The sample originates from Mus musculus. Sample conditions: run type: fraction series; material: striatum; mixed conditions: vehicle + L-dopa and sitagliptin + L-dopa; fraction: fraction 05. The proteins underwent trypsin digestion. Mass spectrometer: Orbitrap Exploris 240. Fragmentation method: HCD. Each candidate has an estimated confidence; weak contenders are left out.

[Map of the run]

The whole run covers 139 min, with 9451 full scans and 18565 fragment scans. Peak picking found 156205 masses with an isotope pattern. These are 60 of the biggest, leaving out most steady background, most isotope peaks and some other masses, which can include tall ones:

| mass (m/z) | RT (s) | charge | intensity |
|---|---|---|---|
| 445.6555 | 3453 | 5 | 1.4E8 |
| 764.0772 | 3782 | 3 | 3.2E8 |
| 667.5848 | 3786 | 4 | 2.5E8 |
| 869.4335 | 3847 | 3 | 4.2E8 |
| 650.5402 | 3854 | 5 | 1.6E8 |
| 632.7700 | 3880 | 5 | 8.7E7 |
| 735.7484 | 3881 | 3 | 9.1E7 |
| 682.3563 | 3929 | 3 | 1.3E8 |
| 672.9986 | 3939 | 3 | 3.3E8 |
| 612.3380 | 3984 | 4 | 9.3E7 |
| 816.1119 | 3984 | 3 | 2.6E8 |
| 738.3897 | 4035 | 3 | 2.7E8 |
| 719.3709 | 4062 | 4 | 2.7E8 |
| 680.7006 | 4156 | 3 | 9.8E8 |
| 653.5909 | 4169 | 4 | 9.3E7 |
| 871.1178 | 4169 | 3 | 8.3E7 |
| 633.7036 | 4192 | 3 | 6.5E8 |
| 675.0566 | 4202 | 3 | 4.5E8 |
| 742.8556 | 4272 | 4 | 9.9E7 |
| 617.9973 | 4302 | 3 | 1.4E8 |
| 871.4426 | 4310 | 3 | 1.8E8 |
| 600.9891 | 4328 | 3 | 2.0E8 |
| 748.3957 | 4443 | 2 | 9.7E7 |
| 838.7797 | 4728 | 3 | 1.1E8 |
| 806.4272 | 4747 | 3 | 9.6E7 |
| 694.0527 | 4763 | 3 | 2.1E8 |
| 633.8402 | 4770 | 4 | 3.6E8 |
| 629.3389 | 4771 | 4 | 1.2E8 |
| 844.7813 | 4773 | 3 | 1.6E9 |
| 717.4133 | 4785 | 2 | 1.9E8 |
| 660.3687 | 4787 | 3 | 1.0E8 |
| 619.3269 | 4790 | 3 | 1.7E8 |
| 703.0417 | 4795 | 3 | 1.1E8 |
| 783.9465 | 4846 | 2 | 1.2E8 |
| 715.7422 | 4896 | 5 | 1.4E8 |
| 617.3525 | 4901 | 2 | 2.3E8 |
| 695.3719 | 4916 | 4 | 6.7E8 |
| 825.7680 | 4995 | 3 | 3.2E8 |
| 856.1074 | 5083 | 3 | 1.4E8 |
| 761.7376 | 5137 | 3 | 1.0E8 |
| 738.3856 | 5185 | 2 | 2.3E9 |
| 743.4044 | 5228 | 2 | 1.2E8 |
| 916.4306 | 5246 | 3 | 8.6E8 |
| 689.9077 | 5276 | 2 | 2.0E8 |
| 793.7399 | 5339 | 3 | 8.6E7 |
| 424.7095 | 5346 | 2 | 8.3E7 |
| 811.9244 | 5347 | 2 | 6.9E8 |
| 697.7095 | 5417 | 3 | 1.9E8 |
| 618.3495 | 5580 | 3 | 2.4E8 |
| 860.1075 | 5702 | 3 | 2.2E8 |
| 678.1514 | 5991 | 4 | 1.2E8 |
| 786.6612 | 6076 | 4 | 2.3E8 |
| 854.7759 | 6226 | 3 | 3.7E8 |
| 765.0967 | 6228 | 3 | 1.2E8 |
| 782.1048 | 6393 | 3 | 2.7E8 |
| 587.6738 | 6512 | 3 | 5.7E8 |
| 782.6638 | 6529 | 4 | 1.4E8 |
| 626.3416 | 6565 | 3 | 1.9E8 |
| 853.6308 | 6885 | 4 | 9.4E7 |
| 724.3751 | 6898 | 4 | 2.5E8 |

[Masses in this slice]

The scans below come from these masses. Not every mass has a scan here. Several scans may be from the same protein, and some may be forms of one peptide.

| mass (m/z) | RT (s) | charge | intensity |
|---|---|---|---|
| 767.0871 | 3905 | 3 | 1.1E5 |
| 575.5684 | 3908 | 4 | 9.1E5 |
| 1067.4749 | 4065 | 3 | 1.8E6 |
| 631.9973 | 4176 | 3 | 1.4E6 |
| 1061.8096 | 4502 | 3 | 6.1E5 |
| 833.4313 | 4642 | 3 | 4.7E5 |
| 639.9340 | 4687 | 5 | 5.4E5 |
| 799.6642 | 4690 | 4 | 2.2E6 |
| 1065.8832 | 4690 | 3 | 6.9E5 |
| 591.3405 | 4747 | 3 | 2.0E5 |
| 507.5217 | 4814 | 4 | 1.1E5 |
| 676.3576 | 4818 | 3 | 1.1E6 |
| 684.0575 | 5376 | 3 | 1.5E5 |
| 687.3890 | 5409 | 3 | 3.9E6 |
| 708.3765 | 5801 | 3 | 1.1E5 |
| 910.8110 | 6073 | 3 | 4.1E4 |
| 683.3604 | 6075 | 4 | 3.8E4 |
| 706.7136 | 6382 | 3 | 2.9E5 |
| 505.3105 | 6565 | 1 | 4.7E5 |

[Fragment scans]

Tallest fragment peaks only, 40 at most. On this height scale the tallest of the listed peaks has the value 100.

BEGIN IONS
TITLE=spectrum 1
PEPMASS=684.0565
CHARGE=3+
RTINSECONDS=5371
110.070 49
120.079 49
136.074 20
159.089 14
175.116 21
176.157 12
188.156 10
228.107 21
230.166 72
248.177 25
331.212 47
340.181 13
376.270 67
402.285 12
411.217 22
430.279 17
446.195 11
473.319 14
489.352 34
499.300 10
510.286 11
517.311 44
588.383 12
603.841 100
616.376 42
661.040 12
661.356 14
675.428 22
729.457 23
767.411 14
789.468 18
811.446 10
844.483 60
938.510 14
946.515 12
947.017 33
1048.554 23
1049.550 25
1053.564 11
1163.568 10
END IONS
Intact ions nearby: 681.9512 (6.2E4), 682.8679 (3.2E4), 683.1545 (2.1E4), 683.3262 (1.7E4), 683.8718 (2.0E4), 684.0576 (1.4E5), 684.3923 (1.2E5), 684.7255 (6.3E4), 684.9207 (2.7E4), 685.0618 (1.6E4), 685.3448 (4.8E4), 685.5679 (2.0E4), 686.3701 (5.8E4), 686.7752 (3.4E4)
Top candidate: (tmt)-TVSVLN(deam)GGFRNWLK(tmt)
ID confidence: fairly confident
Other possibilities: none
Protein: Thiosulfate sulfurtransferase (Tst, P52196)
Fragment matches: 120.08 imm. F | 159.09 imm. W | 230.17 cleaved tag | 331.21 b1 | 376.27 y1 | 402.29 a2 | 430.28 b2 | 489.35 y2 | 499.30 b3-H2O | 517.31 b3 | 588.38 a4 | 603.84 y8++ | 616.38 b4 | 661.36 y9++ | 675.43 y3 | 729.46 b5 | 789.47 y4 | 844.48 b6

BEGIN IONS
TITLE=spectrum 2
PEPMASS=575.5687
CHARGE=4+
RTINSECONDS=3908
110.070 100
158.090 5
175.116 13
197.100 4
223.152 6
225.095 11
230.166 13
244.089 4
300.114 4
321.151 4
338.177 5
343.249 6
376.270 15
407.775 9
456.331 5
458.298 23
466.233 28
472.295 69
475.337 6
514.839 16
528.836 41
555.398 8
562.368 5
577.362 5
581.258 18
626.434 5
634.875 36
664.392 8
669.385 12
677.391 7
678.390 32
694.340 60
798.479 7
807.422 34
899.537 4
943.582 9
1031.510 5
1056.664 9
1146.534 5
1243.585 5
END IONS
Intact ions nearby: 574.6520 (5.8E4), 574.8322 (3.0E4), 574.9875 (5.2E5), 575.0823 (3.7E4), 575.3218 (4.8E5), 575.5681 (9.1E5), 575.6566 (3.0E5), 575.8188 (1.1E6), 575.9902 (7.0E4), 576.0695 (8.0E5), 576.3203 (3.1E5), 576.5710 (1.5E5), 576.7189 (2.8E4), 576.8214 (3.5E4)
Top candidate: (tmt)-LK(tmt)NEIPN(deam)SHILDQYR
ID confidence: confident
Other possibilities: none
Protein: Cystathionine beta-synthase (Cbs, Q91WT9)
Fragment matches: 110.07 imm. H | 158.09 y1-NH3 | 175.12 y1 | 197.10 internal SH-CO | 225.10 internal SH | 230.17 cleaved tag | 244.09 internal NE | 300.11 internal PN(deam)S | 321.15 y2-NH3 | 338.18 y2 | 343.25 b1 | 407.78 b3++ | 466.23 y3 | 472.30 b4++ | 528.84 b5++ | 577.36 b6++ | 581.26 y4 | 634.88 b7++ | 669.39 b8-H2O++ | 678.39 b8++ | 694.34 y5 | 807.42 y6 | 943.58 b4 | 1031.51 y8 | 1056.66 b5 | 1146.53 y9 | 1243.59 y10

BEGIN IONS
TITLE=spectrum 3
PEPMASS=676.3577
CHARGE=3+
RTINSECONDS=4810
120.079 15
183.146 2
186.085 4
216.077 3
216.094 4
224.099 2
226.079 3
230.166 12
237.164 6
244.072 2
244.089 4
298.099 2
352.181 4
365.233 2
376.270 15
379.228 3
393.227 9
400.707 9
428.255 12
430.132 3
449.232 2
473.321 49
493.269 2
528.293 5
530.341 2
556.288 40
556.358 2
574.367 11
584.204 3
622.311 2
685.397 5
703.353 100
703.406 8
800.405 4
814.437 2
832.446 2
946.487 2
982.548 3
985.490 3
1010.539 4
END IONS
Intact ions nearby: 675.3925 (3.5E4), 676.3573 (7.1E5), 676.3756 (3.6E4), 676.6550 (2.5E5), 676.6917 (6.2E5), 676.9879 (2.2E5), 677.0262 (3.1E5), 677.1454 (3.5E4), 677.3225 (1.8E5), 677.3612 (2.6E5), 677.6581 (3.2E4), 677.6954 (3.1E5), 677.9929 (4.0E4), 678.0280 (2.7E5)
Top candidate: (tmt)-YYFPPIANEETPK(tmt)
ID confidence: confident
Other possibilities: none
Protein: MAP7 domain-containing protein 2 (Map7d2, A2AG50)
Fragment matches: 120.08 imm. F | 186.09 internal AN | 216.09 internal NE-CO | 226.08 internal NE-H2O | 230.17 cleaved tag | 237.16 y2++ | 244.09 internal NE | 365.23 a1 | 376.27 y1 | 379.23 internal PPIA | 393.23 b1 | 473.32 y2 | 493.27 internal PPIAN | 528.29 a2 | 556.29 b2 | 556.36 y3-H2O | 574.37 y3 | 622.31 internal PPIANE | 685.40 y4-H2O | 703.35 b3 | 703.41 y4 | 800.41 b4 | 814.44 y5-H2O | 832.45 y5 | 946.49 y6 | 982.55 a6 | 1010.54 b6

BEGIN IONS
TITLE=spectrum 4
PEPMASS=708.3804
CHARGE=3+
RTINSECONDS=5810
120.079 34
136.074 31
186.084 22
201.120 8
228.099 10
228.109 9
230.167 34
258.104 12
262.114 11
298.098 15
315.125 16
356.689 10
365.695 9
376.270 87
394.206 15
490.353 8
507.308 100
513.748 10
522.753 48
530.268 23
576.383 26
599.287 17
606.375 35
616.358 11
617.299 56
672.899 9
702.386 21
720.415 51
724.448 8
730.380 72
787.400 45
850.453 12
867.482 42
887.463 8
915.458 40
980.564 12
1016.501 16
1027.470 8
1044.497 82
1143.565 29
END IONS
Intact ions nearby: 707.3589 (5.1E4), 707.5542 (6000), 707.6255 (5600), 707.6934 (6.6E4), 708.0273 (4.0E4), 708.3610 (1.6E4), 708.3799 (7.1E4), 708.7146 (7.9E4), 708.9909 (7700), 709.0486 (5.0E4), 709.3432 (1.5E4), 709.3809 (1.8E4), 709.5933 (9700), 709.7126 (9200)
Top candidate: (tmt)-GQDSLGQEVLFNVMK(tmt)
ID confidence: confident
Other possibilities: none
Protein: Ecotropic viral integration site 5 like (Evi5l, H3BKQ3)
Fragment matches: 120.08 imm. F | 186.08 internal GQ | 201.12 internal SL | 230.17 cleaved tag | 258.10 internal QE | 262.11 internal FN | 315.13 internal GQE | 376.27 y1 | 507.31 y2 | 530.27 b3 | 599.29 b4-H2O | 606.38 y3 | 617.30 b4 | 702.39 a5 | 720.42 y4 | 730.38 b5 | 787.40 b6 | 850.45 y5-NH3 | 867.48 y5 | 887.46 a7 | 915.46 b7 | 980.56 y6 | 1016.50 a8 | 1027.47 b8-NH3 | 1044.50 b8 | 1143.57 b9

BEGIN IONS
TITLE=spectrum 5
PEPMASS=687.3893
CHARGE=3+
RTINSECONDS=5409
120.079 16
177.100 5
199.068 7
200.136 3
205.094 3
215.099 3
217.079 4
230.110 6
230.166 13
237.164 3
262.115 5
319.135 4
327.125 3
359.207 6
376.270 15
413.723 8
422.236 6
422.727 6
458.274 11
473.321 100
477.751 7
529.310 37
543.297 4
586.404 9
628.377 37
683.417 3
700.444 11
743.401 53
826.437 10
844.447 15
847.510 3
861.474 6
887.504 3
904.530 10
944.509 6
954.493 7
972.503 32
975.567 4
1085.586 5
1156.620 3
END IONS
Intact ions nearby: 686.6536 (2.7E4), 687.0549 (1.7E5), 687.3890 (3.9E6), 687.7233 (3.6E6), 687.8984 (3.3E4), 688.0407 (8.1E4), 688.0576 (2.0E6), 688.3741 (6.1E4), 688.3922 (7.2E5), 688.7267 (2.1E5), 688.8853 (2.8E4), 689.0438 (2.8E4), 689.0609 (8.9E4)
Top candidate: (tmt)-EVAVDTQLAGFNLPK(tmt)
ID confidence: confident
Other possibilities: none
Protein: unspecific monooxygenase (Cyp2j9, Q9CRQ9)
Fragment matches: 120.08 imm. F | 177.10 internal GF-CO | 199.07 internal DT-H2O | 205.09 internal GF | 215.10 internal VD | 217.08 internal DT | 230.11 internal TQ | 230.17 cleaved tag | 237.16 y2++ | 262.12 internal FN | 319.14 internal GFN | 359.21 b1 | 376.27 y1 | 458.27 b2 | 473.32 y2 | 529.31 b3 | 586.40 y3 | 628.38 b4 | 683.42 y4-NH3 | 700.44 y4 | 743.40 b5 | 826.44 b6-H2O | 844.45 b6 | 847.51 y5 | 887.50 y6-NH3 | 904.53 y6 | 944.51 a7 | 954.49 b7-H2O | 972.50 b7 | 975.57 y7 | 1085.59 b8 | 1156.62 b9

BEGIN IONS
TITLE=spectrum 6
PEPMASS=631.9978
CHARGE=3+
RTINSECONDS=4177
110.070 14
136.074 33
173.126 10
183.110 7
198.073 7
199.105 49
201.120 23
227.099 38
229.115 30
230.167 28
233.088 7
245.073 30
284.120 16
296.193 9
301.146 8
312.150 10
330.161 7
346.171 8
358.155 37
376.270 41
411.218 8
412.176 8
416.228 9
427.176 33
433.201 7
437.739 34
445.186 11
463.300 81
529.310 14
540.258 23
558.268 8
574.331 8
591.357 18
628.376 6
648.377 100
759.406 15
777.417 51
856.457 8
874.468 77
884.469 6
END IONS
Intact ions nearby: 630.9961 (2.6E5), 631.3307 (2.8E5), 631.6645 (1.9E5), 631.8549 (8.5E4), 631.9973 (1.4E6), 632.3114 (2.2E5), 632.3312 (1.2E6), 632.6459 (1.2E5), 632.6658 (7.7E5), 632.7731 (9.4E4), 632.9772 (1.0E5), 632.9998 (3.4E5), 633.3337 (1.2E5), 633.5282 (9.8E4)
Top candidate: IDELSLYSVPEGQSK(tmt)
ID confidence: fairly confident
Other possibilities: none
Protein: MICOS complex subunit Mic26 (Apoo, Q9DCZ4)
Fragment matches: 136.07 imm. Y | 199.11 internal PE-CO | 201.12 a2 | 227.10 internal PE | 229.12 b2 | 230.17 cleaved tag | 245.07 internal DE | 284.12 internal PEG | 330.16 a3 | 358.16 b3 | 376.27 y1 | 412.18 internal PEGQ | 437.74 y6++ | 445.19 internal DELS | 463.30 y2 | 540.26 b5-H2O | 558.27 b5 | 574.33 y3-NH3 | 591.36 y3 | 648.38 y4 | 759.41 y5-H2O | 777.42 y5 | 856.46 y6-H2O | 874.47 y6

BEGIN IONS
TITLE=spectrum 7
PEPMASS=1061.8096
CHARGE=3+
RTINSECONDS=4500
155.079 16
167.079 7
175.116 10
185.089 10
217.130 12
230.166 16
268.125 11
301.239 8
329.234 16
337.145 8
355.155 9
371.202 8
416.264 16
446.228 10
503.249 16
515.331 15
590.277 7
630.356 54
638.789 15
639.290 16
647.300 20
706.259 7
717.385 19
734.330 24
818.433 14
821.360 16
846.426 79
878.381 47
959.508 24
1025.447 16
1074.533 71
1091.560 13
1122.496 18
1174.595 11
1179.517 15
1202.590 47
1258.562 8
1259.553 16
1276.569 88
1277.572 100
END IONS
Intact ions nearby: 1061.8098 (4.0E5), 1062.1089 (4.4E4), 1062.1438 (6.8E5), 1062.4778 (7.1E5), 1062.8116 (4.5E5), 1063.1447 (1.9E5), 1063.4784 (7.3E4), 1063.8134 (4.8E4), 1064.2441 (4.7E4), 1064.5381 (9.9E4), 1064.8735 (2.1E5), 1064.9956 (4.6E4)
Top candidate: (tmt)-VSVDSELDQPSTSMSDPGPFGSSGSGPSSR
ID confidence: confident
Other possibilities: none
Protein: Rab11 family-interacting protein 5 (Rab11fip5, Q6ZQ33)
Fragment matches: 155.08 internal PG | 167.08 internal PS-H2O | 175.12 y1 | 185.09 internal PS | 230.17 cleaved tag | 301.24 a1 | 329.23 b1 | 416.26 b2 | 446.23 y4 | 503.25 y5 | 515.33 b3 | 590.28 y6 | 630.36 b4 | 638.79 y14++ | 639.29 y14++ isotope | 647.30 y7 | 717.39 b5 | 734.33 y8 | 818.43 a6 | 821.36 y9 | 846.43 b6 | 878.38 y10 | 959.51 b7 | 1025.45 y11 | 1074.53 b8 | 1122.50 y12 | 1174.60 a9 | 1179.52 y13 | 1202.59 b9 | 1258.56 y14-H2O | 1259.55 y14-NH3 | 1276.57 y14 | 1277.57 y14 isotope

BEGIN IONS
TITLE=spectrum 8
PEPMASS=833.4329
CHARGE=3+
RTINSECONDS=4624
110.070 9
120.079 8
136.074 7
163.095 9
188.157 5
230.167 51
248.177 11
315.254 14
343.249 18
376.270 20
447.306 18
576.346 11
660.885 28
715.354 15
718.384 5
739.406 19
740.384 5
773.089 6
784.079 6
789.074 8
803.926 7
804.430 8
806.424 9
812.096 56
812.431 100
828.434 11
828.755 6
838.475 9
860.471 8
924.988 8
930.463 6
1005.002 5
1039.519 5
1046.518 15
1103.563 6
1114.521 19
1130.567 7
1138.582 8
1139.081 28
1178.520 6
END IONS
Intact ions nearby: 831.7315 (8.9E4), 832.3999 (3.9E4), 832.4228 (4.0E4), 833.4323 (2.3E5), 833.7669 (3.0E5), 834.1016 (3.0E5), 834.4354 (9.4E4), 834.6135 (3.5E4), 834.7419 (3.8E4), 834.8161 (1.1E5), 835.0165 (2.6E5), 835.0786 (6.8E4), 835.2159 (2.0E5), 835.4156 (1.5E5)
Top candidate: (tmt)-LM(ox)C(cam)ELGNDVINRVYEAK(tmt)
ID confidence: confident
Other possibilities: none
Protein: Arf-GAP with coiled-coil, ANK repeat and PH domain-containing protein 2 (Acap2, Q6ZQK5)
Fragment matches: 136.07 imm. Y | 230.17 cleaved tag | 315.25 a1 | 343.25 b1 | 376.27 y1 | 447.31 y2 | 576.35 y3 | 660.89 y9++ | 715.35 b4-CH4SO | 739.41 y4 | 803.93 y12++ | 804.43 y12++ isotope | 812.10 p-CH4SO+++ | 812.43 p-CH4SO+++ isotope | 828.43 b5-CH4SO | 838.48 y5 | 860.47 y13++ | 924.99 y14++ | 1005.00 y15++ | 1114.52 b8-CH4SO | 1178.52 b8

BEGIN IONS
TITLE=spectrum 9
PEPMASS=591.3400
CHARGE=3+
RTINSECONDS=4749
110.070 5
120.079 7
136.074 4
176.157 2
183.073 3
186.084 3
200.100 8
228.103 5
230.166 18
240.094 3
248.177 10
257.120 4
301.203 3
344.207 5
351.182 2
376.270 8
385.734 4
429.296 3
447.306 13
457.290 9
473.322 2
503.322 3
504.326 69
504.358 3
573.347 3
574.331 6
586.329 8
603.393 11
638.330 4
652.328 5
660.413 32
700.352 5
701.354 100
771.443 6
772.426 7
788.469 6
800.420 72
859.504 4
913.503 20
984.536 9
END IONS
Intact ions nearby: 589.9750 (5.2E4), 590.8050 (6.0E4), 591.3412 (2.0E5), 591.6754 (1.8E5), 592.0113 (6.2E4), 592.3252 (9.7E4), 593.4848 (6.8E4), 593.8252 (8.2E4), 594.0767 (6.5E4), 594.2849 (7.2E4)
Top candidate: (tmt)-AEVGDQVLVAGQK(tmt)
ID confidence: leaning
Other possibilities: none
Protein: CAP-Gly domain-containing linker protein 3 (Clip3, B9EHT4), if the peptide is right
Fragment matches: 230.17 cleaved tag | 257.12 internal AGQ | 301.20 b1 | 376.27 y1 | 504.33 y2 | 586.33 b4 | 701.35 b5

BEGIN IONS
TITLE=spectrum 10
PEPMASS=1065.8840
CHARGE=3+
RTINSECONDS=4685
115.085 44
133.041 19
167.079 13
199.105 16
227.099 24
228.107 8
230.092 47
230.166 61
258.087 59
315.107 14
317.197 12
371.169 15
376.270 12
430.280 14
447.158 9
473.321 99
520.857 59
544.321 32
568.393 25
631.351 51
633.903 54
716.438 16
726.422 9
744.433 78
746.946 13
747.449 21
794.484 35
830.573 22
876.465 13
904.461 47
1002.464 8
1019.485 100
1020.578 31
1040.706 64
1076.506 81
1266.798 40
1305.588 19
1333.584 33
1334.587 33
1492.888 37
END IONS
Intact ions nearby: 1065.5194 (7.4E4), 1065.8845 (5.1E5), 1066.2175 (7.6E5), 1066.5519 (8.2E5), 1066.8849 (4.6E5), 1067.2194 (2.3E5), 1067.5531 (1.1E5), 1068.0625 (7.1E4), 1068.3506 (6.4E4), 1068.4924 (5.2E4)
Top candidate: (tmt)-SLNSLC(cam)DGPC(cam)PC(cam)LPEPEPLK(tmt)PK(tmt)
ID confidence: confident
Other possibilities: none
Protein: Testican-1 (Spock1, Q62288)
Fragment matches: 133.04 imm. C(cam) | 199.11 internal PE-CO | 227.10 internal PE | 230.09 internal PC(cam)-CO | 230.17 cleaved tag | 258.09 internal PC(cam) | 315.11 internal GPC(cam) | 317.20 b1 | 371.17 internal PC(cam)L | 376.27 y1 | 430.28 b2 | 473.32 y2 | 520.86 y5++ | 544.32 b3 | 568.39 internal PLK(tmt) | 631.35 b4 | 633.90 y7++ | 716.44 a5 | 726.42 b5-H2O | 744.43 b5 | 746.95 y9++ | 747.45 y9++ isotope | 794.48 y10-H2O++ | 830.57 y3 | 876.47 a6 | 904.46 b6 | 1002.46 b7-NH3 | 1019.49 b7 | 1040.71 y5 | 1076.51 b8 | 1266.80 y7 | 1305.59 a10 | 1333.58 b10 | 1334.59 b10 isotope | 1492.89 y9

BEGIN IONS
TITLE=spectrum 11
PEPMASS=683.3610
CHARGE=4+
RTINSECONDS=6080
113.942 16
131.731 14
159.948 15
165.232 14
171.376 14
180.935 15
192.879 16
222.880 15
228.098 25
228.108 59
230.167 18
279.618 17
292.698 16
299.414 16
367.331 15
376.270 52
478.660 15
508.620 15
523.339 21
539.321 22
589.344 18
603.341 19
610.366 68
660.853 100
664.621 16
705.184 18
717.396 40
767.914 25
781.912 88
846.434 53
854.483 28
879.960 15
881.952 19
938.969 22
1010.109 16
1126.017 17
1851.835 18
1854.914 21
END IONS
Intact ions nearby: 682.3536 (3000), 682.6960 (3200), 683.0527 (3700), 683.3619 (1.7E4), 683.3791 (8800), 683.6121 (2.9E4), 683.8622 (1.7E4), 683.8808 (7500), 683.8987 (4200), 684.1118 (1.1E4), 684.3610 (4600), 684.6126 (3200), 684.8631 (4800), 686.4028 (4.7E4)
Top candidate: (tmt)-FGGDK(tmt)LEDLEEANPFSFK(tmt)
ID confidence: confident
Other possibilities: none
Protein: Endosome-associated-trafficking regulator 1 (Entr1, A2AIW0)
Fragment matches: 230.17 cleaved tag | 376.27 y1 | 523.34 y2 | 603.34 b7++ | 610.37 y3 | 660.85 b8++ | 717.40 b9++ | 781.91 b10++ | 846.43 b11++ | 854.48 y5 | 881.95 b12++ | 938.97 b13++

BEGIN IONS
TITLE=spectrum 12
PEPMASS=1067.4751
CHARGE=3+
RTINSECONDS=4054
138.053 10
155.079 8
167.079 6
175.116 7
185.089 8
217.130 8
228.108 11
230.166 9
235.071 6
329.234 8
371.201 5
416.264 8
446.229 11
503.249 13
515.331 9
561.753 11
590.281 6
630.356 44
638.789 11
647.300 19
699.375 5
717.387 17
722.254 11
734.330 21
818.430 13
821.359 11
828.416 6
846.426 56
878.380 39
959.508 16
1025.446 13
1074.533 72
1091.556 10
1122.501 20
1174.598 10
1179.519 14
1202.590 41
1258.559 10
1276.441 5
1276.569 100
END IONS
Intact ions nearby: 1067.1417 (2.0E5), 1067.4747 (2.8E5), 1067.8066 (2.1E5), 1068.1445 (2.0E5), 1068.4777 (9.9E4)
Top candidate: (tmt)-VSVDSELDQPSTSM(ox)SDPGPFGSSGSGPSSR via the M+1 peak
ID confidence: fairly confident
Other possibilities: none
Protein: Rab11 family-interacting protein 5 (Rab11fip5, Q6ZQ33)
Fragment matches: 155.08 internal PG | 167.08 internal PS-H2O | 175.12 y1 | 185.09 internal PS | 230.17 cleaved tag | 235.07 internal SM(ox) | 329.23 b1 | 416.26 b2 | 446.23 y4 | 503.25 y5 | 515.33 b3 | 561.75 y12++ | 590.28 y6 | 630.36 b4 | 638.79 y14++ | 647.30 y7 | 699.38 b5-H2O | 717.39 b5 | 734.33 y8 | 818.43 a6 | 821.36 y9 | 828.42 b6-H2O | 846.43 b6 | 878.38 y10 | 959.51 b7 | 1025.45 y11 | 1074.53 b8 | 1122.50 y12 | 1174.60 a9 | 1179.52 y13 | 1202.59 b9 | 1258.56 y14-H2O | 1276.57 y14

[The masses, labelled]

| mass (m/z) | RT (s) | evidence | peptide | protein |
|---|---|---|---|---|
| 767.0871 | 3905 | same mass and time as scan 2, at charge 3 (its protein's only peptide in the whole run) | (tmt)-LK(tmt)NEIPN(deam)SHILDQYR | Cbs (rests on one peptide) |
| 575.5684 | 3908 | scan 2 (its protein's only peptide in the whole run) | (tmt)-LK(tmt)NEIPN(deam)SHILDQYR | Cbs (rests on one peptide) |
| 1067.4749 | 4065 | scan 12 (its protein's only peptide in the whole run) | (tmt)-VSVDSELDQPSTSM(ox)SDPGPFGSSGSGPSSR via the M+1 peak | Rab11fip5 (rests on one peptide) |
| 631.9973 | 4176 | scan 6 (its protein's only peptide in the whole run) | IDELSLYSVPEGQSK(tmt) | Apoo (rests on one peptide) |
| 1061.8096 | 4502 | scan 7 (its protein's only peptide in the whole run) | (tmt)-VSVDSELDQPSTSMSDPGPFGSSGSGPSSR | Rab11fip5 (rests on one peptide) |
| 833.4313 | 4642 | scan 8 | (tmt)-LM(ox)C(cam)ELGNDVINRVYEAK(tmt) | Acap2 |
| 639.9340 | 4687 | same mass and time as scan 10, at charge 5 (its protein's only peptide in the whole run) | (tmt)-SLNSLC(cam)DGPC(cam)PC(cam)LPEPEPLK(tmt)PK(tmt) | Spock1 (rests on one peptide) |
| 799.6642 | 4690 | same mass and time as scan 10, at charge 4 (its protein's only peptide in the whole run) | (tmt)-SLNSLC(cam)DGPC(cam)PC(cam)LPEPEPLK(tmt)PK(tmt) | Spock1 (rests on one peptide) |
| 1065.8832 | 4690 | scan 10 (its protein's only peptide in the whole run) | (tmt)-SLNSLC(cam)DGPC(cam)PC(cam)LPEPEPLK(tmt)PK(tmt) | Spock1 (rests on one peptide) |
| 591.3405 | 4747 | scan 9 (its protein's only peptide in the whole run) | (tmt)-AEVGDQVLVAGQK(tmt) (uncertain) | Clip3, if the peptide is right (rests on one peptide) |
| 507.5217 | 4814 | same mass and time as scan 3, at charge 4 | (tmt)-YYFPPIANEETPK(tmt) | Map7d2 |
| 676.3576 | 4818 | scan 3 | (tmt)-YYFPPIANEETPK(tmt) | Map7d2 |
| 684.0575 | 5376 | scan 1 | (tmt)-TVSVLN(deam)GGFRNWLK(tmt) | Tst |
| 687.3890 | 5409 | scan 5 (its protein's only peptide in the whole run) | (tmt)-EVAVDTQLAGFNLPK(tmt) | Cyp2j9 (rests on one peptide) |
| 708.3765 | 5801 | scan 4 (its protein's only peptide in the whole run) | (tmt)-GQDSLGQEVLFNVMK(tmt) | Evi5l (rests on one peptide) |
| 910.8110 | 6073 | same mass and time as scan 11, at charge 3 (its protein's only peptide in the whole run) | (tmt)-FGGDK(tmt)LEDLEEANPFSFK(tmt) | Entr1 (rests on one peptide) |
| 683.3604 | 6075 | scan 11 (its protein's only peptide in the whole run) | (tmt)-FGGDK(tmt)LEDLEEANPFSFK(tmt) | Entr1 (rests on one peptide) |
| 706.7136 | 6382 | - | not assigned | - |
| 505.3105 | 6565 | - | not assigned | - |